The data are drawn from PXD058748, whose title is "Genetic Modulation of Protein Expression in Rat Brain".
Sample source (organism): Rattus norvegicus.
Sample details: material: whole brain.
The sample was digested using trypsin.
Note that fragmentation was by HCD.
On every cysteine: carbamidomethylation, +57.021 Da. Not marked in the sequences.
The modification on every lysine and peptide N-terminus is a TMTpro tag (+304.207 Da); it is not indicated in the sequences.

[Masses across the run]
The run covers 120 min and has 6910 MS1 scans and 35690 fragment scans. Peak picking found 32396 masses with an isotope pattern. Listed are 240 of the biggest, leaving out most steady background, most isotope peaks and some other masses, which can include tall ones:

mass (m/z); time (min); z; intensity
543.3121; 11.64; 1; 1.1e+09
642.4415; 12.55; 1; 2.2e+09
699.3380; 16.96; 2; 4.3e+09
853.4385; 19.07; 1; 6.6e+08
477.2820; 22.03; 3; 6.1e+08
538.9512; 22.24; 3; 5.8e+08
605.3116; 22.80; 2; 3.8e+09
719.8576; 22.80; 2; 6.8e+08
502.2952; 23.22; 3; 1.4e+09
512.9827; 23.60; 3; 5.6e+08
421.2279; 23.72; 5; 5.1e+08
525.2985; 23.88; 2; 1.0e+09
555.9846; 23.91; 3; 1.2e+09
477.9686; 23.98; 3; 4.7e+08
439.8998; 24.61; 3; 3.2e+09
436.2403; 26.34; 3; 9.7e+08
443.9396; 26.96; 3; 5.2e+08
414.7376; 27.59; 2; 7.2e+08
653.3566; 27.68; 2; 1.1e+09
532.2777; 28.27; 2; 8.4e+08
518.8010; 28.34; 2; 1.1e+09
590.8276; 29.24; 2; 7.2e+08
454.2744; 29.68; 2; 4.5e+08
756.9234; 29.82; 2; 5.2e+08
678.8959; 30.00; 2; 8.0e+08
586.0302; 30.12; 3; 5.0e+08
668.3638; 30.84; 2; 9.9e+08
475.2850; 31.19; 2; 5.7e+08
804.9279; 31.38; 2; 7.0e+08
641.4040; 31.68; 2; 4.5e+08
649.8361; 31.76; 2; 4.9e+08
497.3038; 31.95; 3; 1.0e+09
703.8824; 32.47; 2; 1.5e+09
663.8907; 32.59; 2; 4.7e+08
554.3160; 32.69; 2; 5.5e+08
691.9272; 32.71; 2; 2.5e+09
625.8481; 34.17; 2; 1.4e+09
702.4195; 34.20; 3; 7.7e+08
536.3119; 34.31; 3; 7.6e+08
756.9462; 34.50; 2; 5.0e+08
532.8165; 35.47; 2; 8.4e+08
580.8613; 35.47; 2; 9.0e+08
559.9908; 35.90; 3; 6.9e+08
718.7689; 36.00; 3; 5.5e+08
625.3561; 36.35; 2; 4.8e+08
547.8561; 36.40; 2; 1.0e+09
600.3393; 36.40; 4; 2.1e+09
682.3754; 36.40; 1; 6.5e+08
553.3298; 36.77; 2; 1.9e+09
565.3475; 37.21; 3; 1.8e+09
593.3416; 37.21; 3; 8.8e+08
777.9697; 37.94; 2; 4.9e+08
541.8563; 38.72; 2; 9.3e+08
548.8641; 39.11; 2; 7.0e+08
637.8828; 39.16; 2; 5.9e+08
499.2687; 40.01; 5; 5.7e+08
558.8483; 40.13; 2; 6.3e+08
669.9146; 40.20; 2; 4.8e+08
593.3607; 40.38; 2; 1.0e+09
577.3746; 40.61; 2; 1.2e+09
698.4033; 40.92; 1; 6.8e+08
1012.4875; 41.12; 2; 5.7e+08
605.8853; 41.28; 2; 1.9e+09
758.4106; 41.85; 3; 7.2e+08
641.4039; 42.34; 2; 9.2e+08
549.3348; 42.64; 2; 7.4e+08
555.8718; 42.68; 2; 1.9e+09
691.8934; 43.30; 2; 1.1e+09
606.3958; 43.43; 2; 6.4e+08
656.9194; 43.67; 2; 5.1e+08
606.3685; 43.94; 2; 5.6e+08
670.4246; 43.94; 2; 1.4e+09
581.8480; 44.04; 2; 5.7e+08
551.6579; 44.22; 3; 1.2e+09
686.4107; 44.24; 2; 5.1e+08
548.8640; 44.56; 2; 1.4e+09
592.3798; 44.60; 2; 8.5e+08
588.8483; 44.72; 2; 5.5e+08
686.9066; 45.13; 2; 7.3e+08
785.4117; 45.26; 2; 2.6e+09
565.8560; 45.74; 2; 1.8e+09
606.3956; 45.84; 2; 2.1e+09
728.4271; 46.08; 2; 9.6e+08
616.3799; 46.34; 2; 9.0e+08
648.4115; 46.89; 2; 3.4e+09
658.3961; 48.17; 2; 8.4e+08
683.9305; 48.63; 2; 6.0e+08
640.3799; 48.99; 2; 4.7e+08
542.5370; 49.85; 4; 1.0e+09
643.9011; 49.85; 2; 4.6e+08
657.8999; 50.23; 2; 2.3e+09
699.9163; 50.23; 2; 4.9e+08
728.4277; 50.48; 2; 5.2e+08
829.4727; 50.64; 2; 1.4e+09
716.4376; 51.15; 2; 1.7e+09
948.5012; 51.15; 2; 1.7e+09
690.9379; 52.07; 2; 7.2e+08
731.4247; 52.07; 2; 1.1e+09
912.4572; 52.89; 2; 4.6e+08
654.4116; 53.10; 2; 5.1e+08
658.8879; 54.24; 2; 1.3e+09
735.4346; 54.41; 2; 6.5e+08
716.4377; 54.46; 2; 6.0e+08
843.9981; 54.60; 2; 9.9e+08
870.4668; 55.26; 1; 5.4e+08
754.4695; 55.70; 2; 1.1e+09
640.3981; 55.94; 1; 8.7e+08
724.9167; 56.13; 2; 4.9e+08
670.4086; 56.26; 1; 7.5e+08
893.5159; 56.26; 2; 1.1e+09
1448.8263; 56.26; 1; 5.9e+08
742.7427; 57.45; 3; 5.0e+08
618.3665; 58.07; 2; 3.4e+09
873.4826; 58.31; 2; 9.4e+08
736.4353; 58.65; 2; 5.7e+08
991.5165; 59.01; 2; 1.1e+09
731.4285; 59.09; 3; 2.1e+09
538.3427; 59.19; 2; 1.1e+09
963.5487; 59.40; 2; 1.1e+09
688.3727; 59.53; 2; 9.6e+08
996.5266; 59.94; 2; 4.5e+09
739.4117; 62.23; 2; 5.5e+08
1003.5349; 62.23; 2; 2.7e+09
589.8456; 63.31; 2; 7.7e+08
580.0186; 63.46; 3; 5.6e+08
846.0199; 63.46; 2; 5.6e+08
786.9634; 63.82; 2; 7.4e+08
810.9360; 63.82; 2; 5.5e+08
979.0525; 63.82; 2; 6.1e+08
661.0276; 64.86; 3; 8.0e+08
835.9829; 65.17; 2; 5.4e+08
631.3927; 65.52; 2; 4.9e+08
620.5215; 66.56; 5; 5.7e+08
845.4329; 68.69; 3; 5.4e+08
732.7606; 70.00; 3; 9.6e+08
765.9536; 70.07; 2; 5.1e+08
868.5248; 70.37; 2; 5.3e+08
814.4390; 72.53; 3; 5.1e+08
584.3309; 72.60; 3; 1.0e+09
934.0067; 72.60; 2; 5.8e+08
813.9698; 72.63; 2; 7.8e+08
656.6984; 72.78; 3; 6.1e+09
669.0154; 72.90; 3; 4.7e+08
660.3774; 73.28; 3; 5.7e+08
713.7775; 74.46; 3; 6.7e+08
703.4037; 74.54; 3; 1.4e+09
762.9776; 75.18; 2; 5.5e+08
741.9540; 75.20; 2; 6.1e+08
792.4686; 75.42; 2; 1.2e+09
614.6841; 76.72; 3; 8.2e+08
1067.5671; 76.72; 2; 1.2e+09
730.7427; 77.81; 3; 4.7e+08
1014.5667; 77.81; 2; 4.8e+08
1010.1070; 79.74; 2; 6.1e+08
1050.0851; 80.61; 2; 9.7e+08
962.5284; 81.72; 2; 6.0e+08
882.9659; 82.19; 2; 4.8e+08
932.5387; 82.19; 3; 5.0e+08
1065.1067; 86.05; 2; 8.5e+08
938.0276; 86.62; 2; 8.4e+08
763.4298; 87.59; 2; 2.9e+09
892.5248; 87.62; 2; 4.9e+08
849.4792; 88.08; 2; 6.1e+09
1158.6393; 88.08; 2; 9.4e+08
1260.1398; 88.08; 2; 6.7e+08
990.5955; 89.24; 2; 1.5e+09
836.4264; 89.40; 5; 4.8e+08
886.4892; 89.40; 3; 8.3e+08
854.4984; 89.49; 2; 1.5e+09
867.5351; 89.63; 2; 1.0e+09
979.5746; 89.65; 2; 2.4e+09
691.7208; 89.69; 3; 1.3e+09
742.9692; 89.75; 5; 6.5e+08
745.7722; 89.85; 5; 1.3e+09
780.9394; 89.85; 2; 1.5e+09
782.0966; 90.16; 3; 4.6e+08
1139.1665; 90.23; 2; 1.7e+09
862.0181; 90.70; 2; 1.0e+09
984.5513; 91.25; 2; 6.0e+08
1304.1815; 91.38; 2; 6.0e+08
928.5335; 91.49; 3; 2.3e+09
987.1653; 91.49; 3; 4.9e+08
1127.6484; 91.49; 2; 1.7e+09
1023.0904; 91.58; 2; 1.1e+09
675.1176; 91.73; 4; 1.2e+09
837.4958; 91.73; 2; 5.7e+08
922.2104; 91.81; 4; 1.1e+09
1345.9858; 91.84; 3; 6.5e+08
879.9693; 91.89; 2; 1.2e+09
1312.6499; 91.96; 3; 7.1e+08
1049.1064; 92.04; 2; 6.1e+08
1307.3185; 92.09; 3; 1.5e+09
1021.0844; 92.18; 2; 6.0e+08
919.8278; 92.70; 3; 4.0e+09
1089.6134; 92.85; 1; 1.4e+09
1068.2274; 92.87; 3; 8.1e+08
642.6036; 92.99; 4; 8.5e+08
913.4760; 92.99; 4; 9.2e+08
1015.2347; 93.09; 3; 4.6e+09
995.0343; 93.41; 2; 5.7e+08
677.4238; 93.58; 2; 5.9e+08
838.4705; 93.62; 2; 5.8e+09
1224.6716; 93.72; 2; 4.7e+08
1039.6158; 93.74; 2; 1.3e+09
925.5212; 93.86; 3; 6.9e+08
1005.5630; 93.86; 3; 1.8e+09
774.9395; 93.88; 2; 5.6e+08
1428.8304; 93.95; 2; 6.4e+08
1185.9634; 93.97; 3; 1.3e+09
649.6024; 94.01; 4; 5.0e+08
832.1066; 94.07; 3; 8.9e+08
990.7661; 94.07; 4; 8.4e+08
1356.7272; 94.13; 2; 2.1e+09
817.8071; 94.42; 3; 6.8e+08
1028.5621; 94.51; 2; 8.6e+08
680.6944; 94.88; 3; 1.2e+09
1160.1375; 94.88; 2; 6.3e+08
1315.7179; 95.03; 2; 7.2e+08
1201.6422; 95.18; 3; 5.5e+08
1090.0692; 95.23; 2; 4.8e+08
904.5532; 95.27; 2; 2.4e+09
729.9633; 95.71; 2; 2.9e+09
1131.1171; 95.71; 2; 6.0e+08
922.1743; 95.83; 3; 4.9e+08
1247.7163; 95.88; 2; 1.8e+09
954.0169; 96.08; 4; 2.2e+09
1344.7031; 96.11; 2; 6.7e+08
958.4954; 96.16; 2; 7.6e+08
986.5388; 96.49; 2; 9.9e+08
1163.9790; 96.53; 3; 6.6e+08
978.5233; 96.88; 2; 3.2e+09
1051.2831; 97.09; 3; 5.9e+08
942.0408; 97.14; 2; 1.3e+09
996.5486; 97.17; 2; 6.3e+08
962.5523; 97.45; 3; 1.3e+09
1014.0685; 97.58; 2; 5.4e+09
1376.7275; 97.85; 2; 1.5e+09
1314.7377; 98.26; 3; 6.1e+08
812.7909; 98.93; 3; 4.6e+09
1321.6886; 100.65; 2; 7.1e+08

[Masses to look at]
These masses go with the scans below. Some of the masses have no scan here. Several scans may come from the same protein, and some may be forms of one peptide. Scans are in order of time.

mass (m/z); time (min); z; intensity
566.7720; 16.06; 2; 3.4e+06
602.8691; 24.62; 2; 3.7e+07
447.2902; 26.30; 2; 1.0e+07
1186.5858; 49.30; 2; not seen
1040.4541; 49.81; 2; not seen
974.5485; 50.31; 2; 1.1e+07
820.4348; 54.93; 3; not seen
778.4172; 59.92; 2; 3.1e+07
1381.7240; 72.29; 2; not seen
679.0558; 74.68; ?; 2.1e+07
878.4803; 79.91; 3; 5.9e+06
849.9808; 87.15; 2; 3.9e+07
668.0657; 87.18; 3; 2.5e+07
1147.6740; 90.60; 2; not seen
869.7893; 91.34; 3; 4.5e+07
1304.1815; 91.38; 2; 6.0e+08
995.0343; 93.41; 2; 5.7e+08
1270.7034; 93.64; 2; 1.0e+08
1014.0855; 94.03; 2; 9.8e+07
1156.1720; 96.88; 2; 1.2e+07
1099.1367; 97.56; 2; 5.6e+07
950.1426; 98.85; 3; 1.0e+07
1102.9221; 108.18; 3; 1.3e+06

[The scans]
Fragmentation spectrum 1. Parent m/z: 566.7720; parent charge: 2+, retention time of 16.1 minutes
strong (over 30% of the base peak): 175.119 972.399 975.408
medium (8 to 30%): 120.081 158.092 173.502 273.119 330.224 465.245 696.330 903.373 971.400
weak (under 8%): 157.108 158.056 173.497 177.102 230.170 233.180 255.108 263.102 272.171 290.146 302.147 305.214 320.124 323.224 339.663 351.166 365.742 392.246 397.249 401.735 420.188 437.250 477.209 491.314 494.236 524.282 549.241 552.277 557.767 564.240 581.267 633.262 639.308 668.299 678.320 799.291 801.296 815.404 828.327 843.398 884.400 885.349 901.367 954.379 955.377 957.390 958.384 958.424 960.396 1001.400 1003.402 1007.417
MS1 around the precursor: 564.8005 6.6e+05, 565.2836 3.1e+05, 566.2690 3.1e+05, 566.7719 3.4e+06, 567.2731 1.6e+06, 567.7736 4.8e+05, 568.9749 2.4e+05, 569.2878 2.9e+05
Call: CSSGFDR
Posterior probability: 0.99
From: Plexin domain containing 2 (Plxdc2, A0ABK0LUU7)
Assigned peaks: [(175.119, "y1"), (696.330, "b4"), (120.081, "F immonium"), (273.119, "y2-NH3"), (158.092, "y1-NH3"), (465.245, "b1"), (668.299, "y6"), (305.214, "cleaved tag"), (958.424, "b6"), (639.308, "b3"), (581.267, "y5"), (437.250, "a1"), (420.188, "y3-NH3"), (552.277, "b2"), (557.767, "parent-H2O²⁺"), (843.398, "b5"), (494.236, "y4"), (815.404, "a5"), (290.146, "y2"), (320.124, "internal-GFD"), (678.320, "b4-H2O"), (263.102, "internal-FD"), (524.282, "a2"), (477.209, "y4-NH3"), (157.108, "y1-H2O"), (564.240, "y5-NH3")]

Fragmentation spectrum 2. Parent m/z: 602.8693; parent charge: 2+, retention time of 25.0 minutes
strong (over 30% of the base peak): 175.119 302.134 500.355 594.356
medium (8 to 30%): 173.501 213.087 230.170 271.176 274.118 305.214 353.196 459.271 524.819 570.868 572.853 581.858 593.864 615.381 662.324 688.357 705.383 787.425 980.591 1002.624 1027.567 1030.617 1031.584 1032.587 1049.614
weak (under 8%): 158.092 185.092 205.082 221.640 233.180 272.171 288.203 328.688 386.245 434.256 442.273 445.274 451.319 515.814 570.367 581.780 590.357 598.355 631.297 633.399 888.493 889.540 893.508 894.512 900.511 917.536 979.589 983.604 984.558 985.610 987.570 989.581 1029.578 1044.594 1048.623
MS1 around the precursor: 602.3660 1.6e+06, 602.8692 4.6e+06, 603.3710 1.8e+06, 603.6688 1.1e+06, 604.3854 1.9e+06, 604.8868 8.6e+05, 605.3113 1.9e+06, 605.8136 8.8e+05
Call: ERDVILR
Posterior probability: 0.98
From: Cytochrome b-c1 complex subunit 1, mitochondrial (Uqcrc1, Q68FY0)
Assigned peaks: [(594.356, "parent-NH3²⁺"), (175.119, "y1"), (500.355, "y4"), (1002.624, "a6"), (705.383, "b3"), (593.864, "parent-H2O²⁺"), (615.381, "y5"), (787.425, "b4-NH3"), (1030.617, "b6"), (688.357, "b3-NH3"), (459.271, "b5²⁺"), (305.214, "cleaved tag"), (271.176, "y2-NH3"), (889.540, "a5"), (515.814, "b6²⁺"), (158.092, "y1-NH3"), (288.203, "y2"), (917.536, "b5"), (590.357, "b2"), (434.256, "b1"), (386.245, "y6²⁺"), (900.511, "b5-NH3"), (598.355, "y5-NH3")]

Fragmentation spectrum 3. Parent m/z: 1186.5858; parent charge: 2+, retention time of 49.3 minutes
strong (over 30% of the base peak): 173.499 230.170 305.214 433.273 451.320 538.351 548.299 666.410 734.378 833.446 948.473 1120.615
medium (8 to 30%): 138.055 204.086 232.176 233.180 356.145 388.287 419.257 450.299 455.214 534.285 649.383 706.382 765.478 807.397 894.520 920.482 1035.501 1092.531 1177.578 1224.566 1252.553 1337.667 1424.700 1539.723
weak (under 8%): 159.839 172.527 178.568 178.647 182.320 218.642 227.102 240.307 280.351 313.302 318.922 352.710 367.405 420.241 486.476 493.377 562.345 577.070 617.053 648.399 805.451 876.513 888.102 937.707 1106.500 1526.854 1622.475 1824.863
Call: QDWVDSGCPEEVQSK
Posterior probability: 0.99
From: Plexin domain containing 2 (Plxdc2, A0ABK0LUU7)
Assigned peaks: [(548.299, "b2"), (538.351, "y2"), (451.320, "y1"), (948.473, "b5"), (666.410, "y3"), (1120.615, "y7"), (433.273, "b1"), (305.214, "cleaved tag"), (833.446, "b4"), (734.378, "b3"), (765.478, "y4"), (706.382, "a3"), (1252.553, "b8"), (356.145, "internal-PEE"), (920.482, "a5"), (1224.566, "a8"), (894.520, "y5"), (1539.723, "y11"), (1035.501, "b6"), (1424.700, "y10"), (1092.531, "b7"), (455.214, "internal-PEEV"), (1337.667, "y9"), (649.383, "y3-NH3"), (1177.578, "parent-H2O²⁺"), (805.451, "a4"), (876.513, "y5-H2O"), (1824.863, "y13"), (227.102, "internal-PE"), (648.399, "y3-H2O")]

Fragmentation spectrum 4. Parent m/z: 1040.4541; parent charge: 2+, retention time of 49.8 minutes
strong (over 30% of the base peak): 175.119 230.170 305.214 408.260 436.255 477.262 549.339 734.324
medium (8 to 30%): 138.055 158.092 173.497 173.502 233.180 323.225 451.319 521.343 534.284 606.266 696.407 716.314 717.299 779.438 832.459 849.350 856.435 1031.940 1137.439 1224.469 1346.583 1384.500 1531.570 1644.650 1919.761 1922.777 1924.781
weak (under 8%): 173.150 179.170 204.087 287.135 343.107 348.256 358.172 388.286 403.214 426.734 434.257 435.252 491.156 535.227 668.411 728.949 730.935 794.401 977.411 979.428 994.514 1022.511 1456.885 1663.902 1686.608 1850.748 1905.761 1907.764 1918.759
Call: MLFCSCQDQACAER
Posterior probability: 0.99
From: GDNF family receptor alpha-2 (Gfra2, O35977)
Assigned peaks: [(734.324, "y6"), (436.255, "b1"), (175.119, "y1"), (549.339, "b2"), (408.260, "a1"), (305.214, "cleaved tag"), (696.407, "b3"), (1531.570, "y12"), (1224.469, "y10"), (1384.500, "y11"), (606.266, "y5"), (856.435, "b4"), (717.299, "y6-NH3"), (849.350, "y7"), (158.092, "y1-NH3"), (1031.940, "parent-NH3²⁺"), (1644.650, "y13"), (521.343, "a2"), (1137.439, "y9"), (716.314, "y6-H2O"), (1346.583, "b8"), (535.227, "y4"), (491.156, "internal-SCQD"), (668.411, "a3"), (358.172, "y3-NH3"), (977.411, "y8"), (287.135, "y2-NH3")]

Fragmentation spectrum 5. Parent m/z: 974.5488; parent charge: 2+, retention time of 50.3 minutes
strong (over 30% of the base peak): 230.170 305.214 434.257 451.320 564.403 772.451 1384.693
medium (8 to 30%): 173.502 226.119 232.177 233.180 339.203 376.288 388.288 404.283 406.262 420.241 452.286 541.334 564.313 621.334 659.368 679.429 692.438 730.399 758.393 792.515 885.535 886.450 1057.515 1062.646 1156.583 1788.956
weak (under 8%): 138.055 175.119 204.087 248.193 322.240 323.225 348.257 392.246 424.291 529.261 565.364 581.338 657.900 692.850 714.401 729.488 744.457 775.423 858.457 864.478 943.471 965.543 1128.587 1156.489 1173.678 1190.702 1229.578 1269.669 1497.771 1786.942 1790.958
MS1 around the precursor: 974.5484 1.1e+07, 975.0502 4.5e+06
Call: VCGHQGNVLDIK
Posterior probability: 0.99
From: Coronin (Coro2b, F1LMV9)
Assigned peaks: [(451.320, "y1"), (564.403, "y2"), (305.214, "cleaved tag"), (1384.693, "b10"), (404.283, "b1"), (758.393, "b4"), (886.450, "b5"), (1057.515, "b7"), (679.429, "y3"), (376.288, "a1"), (730.399, "a4"), (621.334, "b3"), (1156.583, "b8"), (792.515, "y4"), (1062.646, "y7"), (564.313, "b2"), (1269.669, "b9"), (529.261, "b7²⁺"), (858.457, "a5"), (692.850, "b10²⁺"), (1128.587, "a8"), (1190.702, "y8"), (1497.771, "b11"), (965.543, "parent-H2O²⁺"), (943.471, "b6"), (1173.678, "y8-NH3")]

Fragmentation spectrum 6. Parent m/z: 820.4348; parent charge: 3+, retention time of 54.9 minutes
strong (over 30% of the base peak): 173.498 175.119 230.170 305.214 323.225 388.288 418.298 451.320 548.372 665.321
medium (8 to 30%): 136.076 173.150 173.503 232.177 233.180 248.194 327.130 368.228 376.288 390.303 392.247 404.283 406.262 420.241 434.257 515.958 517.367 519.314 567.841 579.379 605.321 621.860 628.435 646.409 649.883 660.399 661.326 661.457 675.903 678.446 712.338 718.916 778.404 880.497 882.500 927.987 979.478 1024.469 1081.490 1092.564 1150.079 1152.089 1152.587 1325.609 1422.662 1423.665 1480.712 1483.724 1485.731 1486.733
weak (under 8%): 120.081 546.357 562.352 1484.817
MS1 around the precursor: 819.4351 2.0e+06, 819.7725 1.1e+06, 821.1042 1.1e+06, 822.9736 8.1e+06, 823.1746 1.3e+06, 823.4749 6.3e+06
Call: GQDKPPFGPFDSGASTSR
Posterior probability: 0.90
From: Nucleoporin NUP42 (Nup42, A6K571)
Assigned peaks: [(305.214, "cleaved tag"), (665.321, "y7"), (175.119, "y1"), (605.321, "b3"), (1423.665, "y14 iso1"), (1422.662, "y14"), (519.314, "b4²⁺"), (1081.490, "y11"), (567.841, "b5²⁺"), (927.987, "y15²⁺"), (1325.609, "y13"), (1024.469, "y10"), (120.081, "F immonium")]

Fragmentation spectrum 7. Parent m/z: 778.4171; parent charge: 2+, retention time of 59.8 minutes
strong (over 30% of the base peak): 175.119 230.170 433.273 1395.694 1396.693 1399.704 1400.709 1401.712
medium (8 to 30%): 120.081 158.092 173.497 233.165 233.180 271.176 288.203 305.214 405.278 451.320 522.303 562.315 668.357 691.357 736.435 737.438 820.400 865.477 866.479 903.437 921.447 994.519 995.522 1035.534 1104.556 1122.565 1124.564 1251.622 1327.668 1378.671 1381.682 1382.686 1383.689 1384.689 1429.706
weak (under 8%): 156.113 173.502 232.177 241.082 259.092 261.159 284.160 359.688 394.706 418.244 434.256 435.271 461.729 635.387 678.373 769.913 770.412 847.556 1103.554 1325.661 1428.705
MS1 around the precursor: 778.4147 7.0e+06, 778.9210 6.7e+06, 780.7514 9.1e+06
Call: QEEETLSFIR
Posterior probability: 0.99
From: Exocyst complex component 7 (Exoc7, O54922)
Assigned peaks: [(175.119, "y1"), (433.273, "b1"), (120.081, "F immonium"), (305.214, "cleaved tag"), (736.435, "y6"), (271.176, "y2-NH3"), (820.400, "b4"), (921.447, "b5"), (562.315, "b2"), (994.519, "y8"), (691.357, "b3"), (158.092, "y1-NH3"), (405.278, "a1"), (865.477, "y7"), (288.203, "y2"), (903.437, "b5-H2O"), (522.303, "y4"), (635.387, "y5"), (435.271, "y3"), (1103.554, "b7-H2O"), (418.244, "y3-NH3")]

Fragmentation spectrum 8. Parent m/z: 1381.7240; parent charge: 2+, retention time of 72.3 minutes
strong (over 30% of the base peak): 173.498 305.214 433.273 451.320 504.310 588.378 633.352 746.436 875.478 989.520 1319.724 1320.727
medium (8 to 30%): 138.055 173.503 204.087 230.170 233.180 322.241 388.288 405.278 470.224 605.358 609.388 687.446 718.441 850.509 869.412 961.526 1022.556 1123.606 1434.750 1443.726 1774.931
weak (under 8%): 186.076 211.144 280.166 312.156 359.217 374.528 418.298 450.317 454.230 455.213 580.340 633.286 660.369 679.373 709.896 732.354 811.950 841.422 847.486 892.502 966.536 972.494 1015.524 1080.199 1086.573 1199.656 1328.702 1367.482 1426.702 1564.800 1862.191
Call: QAEIENPLEDPVTGDYVHK
Posterior probability: 0.99
From: V-type proton ATPase 116 kDa subunit a 1 (Atp6v0a1, P25286)
Assigned peaks: [(588.378, "y2"), (633.352, "b3"), (451.320, "y1"), (433.273, "b1"), (875.478, "b5"), (989.520, "b6"), (1320.727, "y9 iso1"), (746.436, "b4"), (1319.724, "y9"), (504.310, "b2"), (305.214, "cleaved tag"), (850.509, "y4"), (687.446, "y3"), (1123.606, "y7"), (405.278, "a1"), (1443.726, "b10"), (1022.556, "y6"), (961.526, "a6"), (605.358, "a3"), (1434.750, "y10"), (718.441, "a4"), (470.224, "internal-PVTGD"), (972.494, "b6-NH3"), (1426.702, "b10-NH3"), (455.213, "internal-PLED"), (1199.656, "b8"), (211.144, "internal-PL"), (633.286, "internal-PVTGDY"), (454.230, "internal-IENP"), (847.486, "a5"), (1086.573, "b7"), (660.369, "y9²⁺"), (1328.702, "b9"), (312.156, "internal-DPV")]

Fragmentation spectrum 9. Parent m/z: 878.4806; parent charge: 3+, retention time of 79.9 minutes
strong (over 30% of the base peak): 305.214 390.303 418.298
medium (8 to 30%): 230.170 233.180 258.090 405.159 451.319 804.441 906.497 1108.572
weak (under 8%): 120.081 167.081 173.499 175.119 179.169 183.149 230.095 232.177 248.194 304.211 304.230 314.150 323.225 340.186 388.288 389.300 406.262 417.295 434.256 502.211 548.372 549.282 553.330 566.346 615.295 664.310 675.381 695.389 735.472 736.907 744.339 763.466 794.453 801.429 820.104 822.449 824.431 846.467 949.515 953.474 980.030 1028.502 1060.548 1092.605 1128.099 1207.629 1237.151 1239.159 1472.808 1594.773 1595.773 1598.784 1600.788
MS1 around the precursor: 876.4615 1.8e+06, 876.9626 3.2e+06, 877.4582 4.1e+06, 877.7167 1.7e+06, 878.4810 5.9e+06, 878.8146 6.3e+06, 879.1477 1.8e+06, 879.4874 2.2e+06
Call: IPCFPIESKEEEDK
Posterior probability: 0.99
From: Microtubule-associated protein 2 (Map2, P15146)
Assigned peaks: [(418.298, "b1"), (390.303, "a1"), (305.214, "cleaved tag"), (451.319, "y1"), (1108.572, "y13²⁺"), (804.441, "b4-H2O"), (258.090, "internal-PC"), (906.497, "y10²⁺"), (405.159, "internal-PCF"), (822.449, "b4"), (566.346, "y2"), (695.389, "y3"), (120.081, "F immonium"), (953.474, "y5"), (230.095, "internal-PC-CO"), (824.431, "y4"), (675.381, "b3"), (980.030, "y11²⁺"), (736.907, "y7²⁺"), (801.429, "y8²⁺"), (794.453, "a4"), (340.186, "internal-PIE"), (502.211, "internal-PCFP"), (1472.808, "y7"), (744.339, "internal-PCFPIE"), (615.295, "internal-PCFPI")]

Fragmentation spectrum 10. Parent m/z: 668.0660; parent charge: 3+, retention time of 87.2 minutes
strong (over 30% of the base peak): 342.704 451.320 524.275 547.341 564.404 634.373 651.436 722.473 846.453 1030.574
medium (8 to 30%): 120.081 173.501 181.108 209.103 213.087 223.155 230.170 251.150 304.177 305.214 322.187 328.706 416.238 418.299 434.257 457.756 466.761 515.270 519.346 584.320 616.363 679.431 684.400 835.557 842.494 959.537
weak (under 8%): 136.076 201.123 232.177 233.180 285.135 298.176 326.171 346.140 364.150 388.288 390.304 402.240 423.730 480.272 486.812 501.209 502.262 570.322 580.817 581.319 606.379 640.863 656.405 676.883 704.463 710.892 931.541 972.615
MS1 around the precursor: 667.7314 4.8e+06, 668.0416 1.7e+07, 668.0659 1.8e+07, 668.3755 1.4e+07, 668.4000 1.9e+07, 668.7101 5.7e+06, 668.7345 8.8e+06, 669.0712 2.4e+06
Call: ELSPDIAHLASLK
Posterior probability: 0.99
From: Leucine rich repeat containing 47 (Lrrc47, F1LT49)
Assigned peaks: [(547.341, "b2"), (451.320, "y1"), (846.453, "b5"), (1030.574, "b7"), (722.473, "y4"), (634.373, "b3"), (564.404, "y2"), (651.436, "y3"), (434.257, "b1"), (959.537, "b6"), (835.557, "y5"), (584.320, "b8²⁺"), (305.214, "cleaved tag"), (213.087, "internal-PD"), (251.150, "internal-HL"), (322.187, "internal-IAH"), (223.155, "internal-HL-CO"), (209.103, "internal-AH"), (616.363, "b3-H2O"), (519.346, "a2"), (181.108, "internal-AH-CO"), (972.615, "y6"), (640.863, "b9²⁺"), (486.812, "y6²⁺"), (201.123, "internal-LS"), (326.171, "internal-PDI"), (710.892, "b11-H2O²⁺"), (298.176, "internal-LSP"), (704.463, "y4-H2O"), (931.541, "a6"), (606.379, "a3")]

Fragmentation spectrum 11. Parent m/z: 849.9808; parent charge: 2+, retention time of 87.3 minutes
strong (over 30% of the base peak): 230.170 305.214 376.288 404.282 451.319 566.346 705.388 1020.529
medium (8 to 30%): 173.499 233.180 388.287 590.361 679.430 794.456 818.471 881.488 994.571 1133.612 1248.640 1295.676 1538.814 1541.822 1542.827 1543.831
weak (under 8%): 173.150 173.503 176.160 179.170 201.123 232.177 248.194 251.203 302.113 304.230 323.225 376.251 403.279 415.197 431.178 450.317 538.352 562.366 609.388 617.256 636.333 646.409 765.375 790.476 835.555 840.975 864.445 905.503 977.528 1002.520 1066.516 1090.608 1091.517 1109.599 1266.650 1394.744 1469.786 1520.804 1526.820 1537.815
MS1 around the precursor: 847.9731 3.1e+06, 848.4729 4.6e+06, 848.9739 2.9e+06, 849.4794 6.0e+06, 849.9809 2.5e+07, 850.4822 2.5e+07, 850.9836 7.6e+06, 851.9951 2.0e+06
Call: VWDLSDIDK
Posterior probability: 0.99
From: Epidermal growth factor receptor substrate 15-like 1 (Eps15l1, A0A8I6A726)
Assigned peaks: [(404.282, "b1"), (451.319, "y1"), (705.388, "b3"), (305.214, "cleaved tag"), (376.288, "a1"), (1020.529, "b6"), (566.346, "y2"), (679.430, "y3"), (994.571, "y6"), (881.488, "y5"), (818.471, "b4"), (1295.676, "y8"), (1248.640, "b8"), (590.361, "b2"), (1133.612, "b7"), (794.456, "y4"), (905.503, "b5"), (1109.599, "y7"), (562.366, "a2"), (302.113, "internal-WD"), (790.476, "a4"), (415.197, "internal-WDL"), (201.123, "internal-LS"), (840.975, "parent-H2O²⁺"), (431.178, "internal-DLSD"), (1002.520, "b6-H2O")]

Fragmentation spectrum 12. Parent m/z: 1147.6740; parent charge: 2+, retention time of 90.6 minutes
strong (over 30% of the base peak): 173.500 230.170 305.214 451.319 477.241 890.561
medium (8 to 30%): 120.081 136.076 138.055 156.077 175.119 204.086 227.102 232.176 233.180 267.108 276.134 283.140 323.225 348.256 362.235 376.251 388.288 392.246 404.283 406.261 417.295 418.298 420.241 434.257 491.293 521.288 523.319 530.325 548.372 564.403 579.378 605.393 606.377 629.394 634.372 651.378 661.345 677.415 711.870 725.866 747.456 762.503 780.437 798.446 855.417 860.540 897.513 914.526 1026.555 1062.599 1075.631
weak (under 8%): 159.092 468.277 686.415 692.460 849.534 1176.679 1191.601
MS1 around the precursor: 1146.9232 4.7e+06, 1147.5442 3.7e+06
Call: DTILLSDQTLPTIQK
Posterior probability: 0.99
From: Coiled-coil domain containing 149 (Ccdc149, A0A8I6ARX4)
Assigned peaks: [(451.319, "y1"), (305.214, "cleaved tag"), (890.561, "y5"), (747.456, "b4"), (420.241, "b1"), (579.378, "y2"), (392.246, "a1"), (634.372, "b3"), (521.288, "b2"), (860.540, "b5"), (1062.599, "b7"), (606.377, "a3"), (692.460, "y3")]

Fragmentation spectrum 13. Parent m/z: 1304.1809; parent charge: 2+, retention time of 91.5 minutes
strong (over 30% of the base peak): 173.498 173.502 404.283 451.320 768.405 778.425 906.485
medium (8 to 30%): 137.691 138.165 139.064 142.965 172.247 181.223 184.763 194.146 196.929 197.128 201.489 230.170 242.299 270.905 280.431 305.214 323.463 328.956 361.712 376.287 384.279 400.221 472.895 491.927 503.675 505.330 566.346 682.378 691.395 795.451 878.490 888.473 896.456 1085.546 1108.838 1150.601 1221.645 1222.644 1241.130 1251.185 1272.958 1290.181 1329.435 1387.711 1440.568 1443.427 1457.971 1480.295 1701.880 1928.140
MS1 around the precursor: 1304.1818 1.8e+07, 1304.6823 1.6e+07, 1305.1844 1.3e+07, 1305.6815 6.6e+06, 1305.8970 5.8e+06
Call: VTEGSQPFAPVFFQSDDK
Posterior probability: 0.99
From: Microtubule-associated protein 2 (Map2, P15146)
Assigned peaks: [(404.283, "b1"), (451.320, "y1"), (906.485, "b6"), (778.425, "b5"), (768.405, "y4"), (305.214, "cleaved tag"), (878.490, "a6"), (376.287, "a1"), (566.346, "y2"), (1222.644, "b9 iso1"), (505.330, "b2"), (1221.645, "b9"), (888.473, "b6-H2O"), (1701.880, "y12"), (691.395, "b4"), (896.456, "y5"), (1150.601, "b8")]

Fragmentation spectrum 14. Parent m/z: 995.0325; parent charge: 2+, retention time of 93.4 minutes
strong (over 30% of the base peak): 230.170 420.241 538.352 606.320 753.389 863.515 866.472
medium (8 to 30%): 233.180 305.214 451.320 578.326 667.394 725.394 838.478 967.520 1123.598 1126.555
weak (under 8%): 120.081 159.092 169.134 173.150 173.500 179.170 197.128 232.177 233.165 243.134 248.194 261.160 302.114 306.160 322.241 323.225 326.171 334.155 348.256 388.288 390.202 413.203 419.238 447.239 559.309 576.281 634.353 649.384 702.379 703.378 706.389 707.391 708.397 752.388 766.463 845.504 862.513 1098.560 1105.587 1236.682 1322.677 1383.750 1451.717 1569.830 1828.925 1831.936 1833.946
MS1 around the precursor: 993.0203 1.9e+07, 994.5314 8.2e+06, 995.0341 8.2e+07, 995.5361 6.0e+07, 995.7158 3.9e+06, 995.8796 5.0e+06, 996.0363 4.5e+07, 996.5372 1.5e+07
Call: DWFIEMPVESK
Posterior probability: 0.99
From: Microtubule-associated protein 2 (Map2, P15146)
Assigned peaks: [(420.241, "b1"), (863.515, "y5"), (753.389, "b3"), (606.320, "b2"), (538.352, "y2"), (866.472, "b4"), (725.394, "a3"), (451.320, "y1"), (667.394, "y3"), (1126.555, "b6"), (305.214, "cleaved tag"), (578.326, "a2"), (1123.598, "y7"), (838.478, "a4"), (326.171, "internal-PVE"), (1236.682, "y8"), (334.155, "internal-WF"), (766.463, "y4"), (169.134, "internal-PV-CO"), (1098.560, "a6"), (845.504, "y5-H2O"), (197.128, "internal-PV"), (649.384, "y3-H2O"), (306.160, "internal-WF-CO"), (1105.587, "y7-H2O"), (159.092, "W immonium"), (413.203, "internal-PVES"), (1383.750, "y9"), (390.202, "internal-FIE"), (1322.677, "b8"), (233.165, "internal-FI-CO"), (243.134, "internal-IE"), (261.160, "internal-FI"), (1451.717, "b9"), (1569.830, "y10"), (447.239, "internal-WFI"), (120.081, "F immonium"), (576.281, "internal-WFIE")]

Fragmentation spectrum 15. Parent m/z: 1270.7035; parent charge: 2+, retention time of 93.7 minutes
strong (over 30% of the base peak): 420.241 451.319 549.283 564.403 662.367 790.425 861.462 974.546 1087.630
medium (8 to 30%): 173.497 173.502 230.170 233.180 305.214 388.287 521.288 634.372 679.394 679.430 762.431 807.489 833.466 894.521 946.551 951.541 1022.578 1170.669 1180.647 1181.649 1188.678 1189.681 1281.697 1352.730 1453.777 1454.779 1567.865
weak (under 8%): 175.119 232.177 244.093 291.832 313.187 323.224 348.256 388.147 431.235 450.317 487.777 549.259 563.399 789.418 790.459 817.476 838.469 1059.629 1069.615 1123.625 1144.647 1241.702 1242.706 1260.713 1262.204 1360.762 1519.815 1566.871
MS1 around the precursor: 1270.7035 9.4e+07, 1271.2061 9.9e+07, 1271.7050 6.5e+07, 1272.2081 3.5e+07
Call: DELQALLTATGTAGSQDIK
Posterior probability: 0.99
From: Alpha-1-syntrophin (Snta1, A0A8J8Y1B9)
Assigned peaks: [(861.462, "b5"), (451.319, "y1"), (790.425, "b4"), (974.546, "b6"), (549.283, "b2"), (564.403, "y2"), (420.241, "b1"), (662.367, "b3"), (1087.630, "b7"), (305.214, "cleaved tag"), (679.430, "y3"), (951.541, "y6"), (634.372, "a3"), (1022.578, "y7"), (762.431, "a4"), (521.288, "a2"), (894.521, "y5"), (1281.697, "y10"), (833.466, "a5"), (946.551, "a6"), (1189.681, "b8 iso1"), (1181.649, "y9 iso1"), (807.489, "y4"), (1170.669, "b8-H2O"), (1454.779, "y12 iso1"), (1352.730, "y11"), (1180.647, "y9"), (1453.777, "y12"), (1188.678, "b8"), (1242.706, "b9-H2O iso1"), (1123.625, "y8"), (1241.702, "b9-H2O"), (244.093, "internal-QD"), (313.187, "internal-LQA"), (1069.615, "b7-H2O"), (1566.871, "y13"), (1059.629, "a7"), (1360.762, "b10"), (790.459, "y4-NH3"), (388.147, "internal-GSQD")]

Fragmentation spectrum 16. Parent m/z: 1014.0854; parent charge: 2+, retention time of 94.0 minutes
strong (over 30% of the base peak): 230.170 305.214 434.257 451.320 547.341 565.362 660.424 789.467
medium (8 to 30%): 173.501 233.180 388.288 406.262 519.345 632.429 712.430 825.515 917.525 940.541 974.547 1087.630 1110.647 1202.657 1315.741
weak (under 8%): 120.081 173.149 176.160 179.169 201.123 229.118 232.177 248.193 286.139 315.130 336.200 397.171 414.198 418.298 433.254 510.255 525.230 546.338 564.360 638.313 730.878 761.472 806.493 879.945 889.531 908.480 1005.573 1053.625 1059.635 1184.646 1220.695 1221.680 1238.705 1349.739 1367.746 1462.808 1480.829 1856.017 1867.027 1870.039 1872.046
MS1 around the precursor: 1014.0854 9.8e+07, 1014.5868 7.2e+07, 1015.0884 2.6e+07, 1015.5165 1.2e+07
Call: EIIEQGIDLFNK
Posterior probability: 0.99
From: Brefeldin A-inhibited guanine nucleotide-exchange protein 1 (Arfgef1, D4A631)
Assigned peaks: [(434.257, "b1"), (547.341, "b2"), (660.424, "b3"), (451.320, "y1"), (565.362, "y2"), (789.467, "b4"), (305.214, "cleaved tag"), (712.430, "y3"), (825.515, "y4"), (1202.657, "b8"), (974.547, "b6"), (917.525, "b5"), (940.541, "y5"), (406.262, "a1"), (519.345, "a2"), (1110.647, "y7"), (1315.741, "b9"), (1087.630, "b7"), (632.429, "a3"), (761.472, "a4"), (1367.746, "y9"), (889.531, "a5"), (1059.635, "a7"), (1221.680, "y8-NH3"), (1005.573, "parent-NH3²⁺"), (1053.625, "y6"), (1238.705, "y8"), (1480.829, "y10"), (1462.808, "b10"), (120.081, "F immonium"), (414.198, "internal-QGID"), (1349.739, "y9-H2O"), (1220.695, "y8-H2O"), (1184.646, "b8-H2O"), (315.130, "internal-EQG"), (229.118, "internal-ID"), (201.123, "internal-ID-CO"), (286.139, "internal-GID")]

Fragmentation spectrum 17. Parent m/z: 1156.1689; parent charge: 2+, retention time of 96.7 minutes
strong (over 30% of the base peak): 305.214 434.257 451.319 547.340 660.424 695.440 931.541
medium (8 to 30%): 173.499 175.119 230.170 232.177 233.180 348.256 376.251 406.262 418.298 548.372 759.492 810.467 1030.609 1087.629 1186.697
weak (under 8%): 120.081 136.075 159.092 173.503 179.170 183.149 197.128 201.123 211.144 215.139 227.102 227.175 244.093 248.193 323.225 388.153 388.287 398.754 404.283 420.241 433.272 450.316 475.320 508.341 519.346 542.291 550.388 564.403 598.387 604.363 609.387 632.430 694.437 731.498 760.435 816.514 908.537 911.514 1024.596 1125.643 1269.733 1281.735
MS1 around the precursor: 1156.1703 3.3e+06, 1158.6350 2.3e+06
Call: EILVGDVGVTITDPFK
Posterior probability: 0.99
From: Destrin (Dstn, Q7M0E3)
Assigned peaks: [(695.440, "y3"), (451.319, "y1"), (434.257, "b1"), (660.424, "b3"), (547.340, "b2"), (305.214, "cleaved tag"), (931.541, "b6"), (759.492, "b4"), (810.467, "y4"), (1030.609, "b7"), (406.262, "a1"), (1087.629, "b8"), (1186.697, "b9"), (519.346, "a2"), (911.514, "y5"), (120.081, "F immonium"), (816.514, "b5"), (731.498, "a4"), (598.387, "y2"), (1125.643, "y7"), (632.430, "a3"), (197.128, "internal-TI-H2O"), (215.139, "internal-TI"), (1281.735, "y9"), (1269.733, "b10-H2O"), (201.123, "internal-VT"), (1024.596, "y6"), (227.175, "internal-IL")]

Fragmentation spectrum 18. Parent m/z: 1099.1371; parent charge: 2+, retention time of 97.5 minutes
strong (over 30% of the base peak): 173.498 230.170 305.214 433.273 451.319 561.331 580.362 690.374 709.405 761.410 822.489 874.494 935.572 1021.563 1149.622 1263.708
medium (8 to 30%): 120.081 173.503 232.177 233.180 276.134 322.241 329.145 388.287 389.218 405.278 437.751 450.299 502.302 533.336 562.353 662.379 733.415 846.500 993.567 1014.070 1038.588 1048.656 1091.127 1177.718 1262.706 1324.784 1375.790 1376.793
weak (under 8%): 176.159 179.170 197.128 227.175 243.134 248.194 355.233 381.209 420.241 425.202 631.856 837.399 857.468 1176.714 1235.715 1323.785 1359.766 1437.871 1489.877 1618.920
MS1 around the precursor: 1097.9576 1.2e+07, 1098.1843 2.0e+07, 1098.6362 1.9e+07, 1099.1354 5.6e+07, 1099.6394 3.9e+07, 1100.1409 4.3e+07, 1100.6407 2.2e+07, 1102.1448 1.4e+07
Call: QQEALFQLLIEEK
Posterior probability: 0.99
From: inositol-1,4-bisphosphate 1-phosphatase (Inpp1, A0ABK0LV86)
Assigned peaks: [(451.319, "y1"), (761.410, "b4"), (874.494, "b5"), (433.273, "b1"), (690.374, "b3"), (580.362, "y2"), (709.405, "y3"), (305.214, "cleaved tag"), (1149.622, "b7"), (561.331, "b2"), (1021.563, "b6"), (822.489, "y4"), (1263.708, "b8 iso1"), (935.572, "y5"), (1262.706, "b8"), (405.278, "a1"), (1048.656, "y6"), (276.134, "internal-FQ"), (733.415, "a4"), (662.379, "a3"), (846.500, "a5"), (389.218, "internal-LFQ"), (1375.790, "b9"), (120.081, "F immonium"), (533.336, "a2"), (329.145, "internal-QEA"), (1177.718, "y7 iso1"), (502.302, "internal-LFQL"), (562.353, "y2-H2O"), (993.567, "a6"), (1176.714, "y7"), (857.468, "b5-NH3"), (355.233, "internal-QLL"), (1323.785, "y8"), (227.175, "internal-LL"), (243.134, "internal-IE")]

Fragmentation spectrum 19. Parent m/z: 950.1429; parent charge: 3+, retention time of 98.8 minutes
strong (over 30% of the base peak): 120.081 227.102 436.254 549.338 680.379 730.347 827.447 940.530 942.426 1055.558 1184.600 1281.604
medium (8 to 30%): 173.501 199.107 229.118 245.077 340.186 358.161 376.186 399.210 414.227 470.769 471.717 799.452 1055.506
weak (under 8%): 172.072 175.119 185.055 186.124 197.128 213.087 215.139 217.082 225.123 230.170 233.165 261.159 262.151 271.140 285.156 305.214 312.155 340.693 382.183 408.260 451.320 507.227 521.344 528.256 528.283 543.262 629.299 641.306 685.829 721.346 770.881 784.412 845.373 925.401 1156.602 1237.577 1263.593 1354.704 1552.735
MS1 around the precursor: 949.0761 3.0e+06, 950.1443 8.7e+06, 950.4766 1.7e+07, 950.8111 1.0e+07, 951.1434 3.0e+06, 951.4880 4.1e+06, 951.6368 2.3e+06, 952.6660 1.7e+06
Call: MIMFLDELGNVPELPDTTEHSR
Posterior probability: 0.99
From: Ras GTPase-activating protein 1 (Rasa1, P50904)
Assigned peaks: [(680.379, "b3"), (1281.604, "y11"), (827.447, "b4"), (942.426, "y8"), (549.338, "b2"), (227.102, "internal-PE"), (730.347, "y6"), (1184.600, "b7"), (940.530, "b5"), (120.081, "F immonium"), (1055.558, "b6"), (436.254, "b1"), (245.077, "internal-DE"), (376.186, "internal-FLD"), (399.210, "y3"), (199.107, "internal-PE-CO"), (358.161, "internal-LDE"), (471.717, "y8²⁺"), (1055.506, "y9"), (340.186, "internal-PEL"), (229.118, "internal-LD"), (799.452, "a4"), (172.072, "internal-GN"), (285.156, "internal-LGN"), (175.119, "y1"), (305.214, "cleaved tag"), (845.373, "y7"), (1263.593, "y11-H2O"), (641.306, "y11²⁺"), (925.401, "y8-NH3"), (528.256, "y4"), (629.299, "y5"), (521.344, "a2"), (1354.704, "b9"), (197.128, "internal-VP"), (382.183, "y3-NH3"), (262.151, "y2"), (261.159, "internal-FL"), (217.082, "internal-DT"), (1156.602, "a7"), (408.260, "a1"), (233.165, "internal-FL-CO"), (213.087, "internal-PD"), (507.227, "internal-MFLD"), (271.140, "internal-GNV")]

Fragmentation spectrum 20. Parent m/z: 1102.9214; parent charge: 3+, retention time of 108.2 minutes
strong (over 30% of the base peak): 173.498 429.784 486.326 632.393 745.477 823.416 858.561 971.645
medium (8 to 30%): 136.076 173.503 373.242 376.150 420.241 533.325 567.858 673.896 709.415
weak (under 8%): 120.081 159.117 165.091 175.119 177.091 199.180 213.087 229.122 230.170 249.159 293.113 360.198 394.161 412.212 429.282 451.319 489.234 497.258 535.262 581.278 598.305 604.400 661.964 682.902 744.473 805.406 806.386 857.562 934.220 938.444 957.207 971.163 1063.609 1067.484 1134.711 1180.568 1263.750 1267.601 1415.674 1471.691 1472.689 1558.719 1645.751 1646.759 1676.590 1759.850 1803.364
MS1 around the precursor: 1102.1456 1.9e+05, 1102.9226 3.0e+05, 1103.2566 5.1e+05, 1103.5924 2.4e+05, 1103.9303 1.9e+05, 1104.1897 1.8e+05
Call: DLVILLYETALLSSGFSLEDPQTHANR
Posterior probability: 0.99
From: Heat shock protein HSP 90-alpha (Hsp90aa1, P82995)
Assigned peaks: [(823.416, "y7"), (745.477, "b4"), (858.561, "b5"), (971.645, "b6"), (632.393, "b3"), (376.150, "internal-YET-H2O"), (136.076, "Y immonium"), (420.241, "b1"), (533.325, "b2"), (1646.759, "y15 iso1"), (497.258, "y4"), (293.113, "internal-YE"), (1134.711, "b7"), (1267.601, "y11"), (360.198, "y3"), (1645.751, "y15"), (1263.750, "b8"), (598.305, "y5"), (1558.719, "y14"), (213.087, "internal-DP"), (1067.484, "y9"), (1472.689, "y13 iso1"), (412.212, "y7²⁺"), (1180.568, "y10"), (535.262, "internal-PQTHA"), (394.161, "internal-YET"), (805.406, "y7-H2O"), (806.386, "y7-NH3"), (938.444, "y8"), (604.400, "a3"), (1471.691, "y13"), (581.278, "y5-NH3"), (120.081, "F immonium"), (175.119, "y1")]

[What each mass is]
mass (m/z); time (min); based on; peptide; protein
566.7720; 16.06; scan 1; CSSGFDR; Plxdc2
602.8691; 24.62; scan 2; ERDVILR; Uqcrc1
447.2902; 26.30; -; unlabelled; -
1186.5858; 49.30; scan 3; QDWVDSGCPEEVQSK; Plxdc2
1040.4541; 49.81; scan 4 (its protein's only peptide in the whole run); MLFCSCQDQACAER; Gfra2 (rests on one peptide)
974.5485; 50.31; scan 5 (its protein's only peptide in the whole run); VCGHQGNVLDIK; Coro2b (rests on one peptide)
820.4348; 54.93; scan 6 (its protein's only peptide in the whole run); GQDKPPFGPFDSGASTSR; Nup42 (rests on one peptide)
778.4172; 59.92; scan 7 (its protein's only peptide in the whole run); QEEETLSFIR; Exoc7 (rests on one peptide)
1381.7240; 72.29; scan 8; QAEIENPLEDPVTGDYVHK; Atp6v0a1
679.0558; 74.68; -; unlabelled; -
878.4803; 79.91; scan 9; IPCFPIESKEEEDK; Map2
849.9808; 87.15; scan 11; VWDLSDIDK; Eps15l1
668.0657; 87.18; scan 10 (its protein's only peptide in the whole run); ELSPDIAHLASLK; Lrrc47 (rests on one peptide)
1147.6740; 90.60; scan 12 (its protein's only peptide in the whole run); DTILLSDQTLPTIQK; Ccdc149 (rests on one peptide)
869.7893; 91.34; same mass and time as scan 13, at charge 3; VTEGSQPFAPVFFQSDDK; Map2
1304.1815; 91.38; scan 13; VTEGSQPFAPVFFQSDDK; Map2
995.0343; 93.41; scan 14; DWFIEMPVESK; Map2
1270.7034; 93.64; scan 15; DELQALLTATGTAGSQDIK; Snta1
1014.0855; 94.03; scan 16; EIIEQGIDLFNK; Arfgef1
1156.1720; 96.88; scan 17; EILVGDVGVTITDPFK; Dstn
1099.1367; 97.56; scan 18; QQEALFQLLIEEK; Inpp1
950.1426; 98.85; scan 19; MIMFLDELGNVPELPDTTEHSR; Rasa1
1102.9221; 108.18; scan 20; DLVILLYETALLSSGFSLEDPQTHANR; Hsp90aa1

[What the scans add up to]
- Scans 1 and 3: 2 peptides of Plexin domain containing 2 (Plxdc2, A0ABK0LUU7). These scans cover residues 367-373 and 376-390 of its 542 residues.
- Scans 9, 13 and 14: 3 peptides of Microtubule-associated protein 2 (Map2, P15146). These scans cover residues 264-274, 334-351 and 759-772 of its 1861 residues.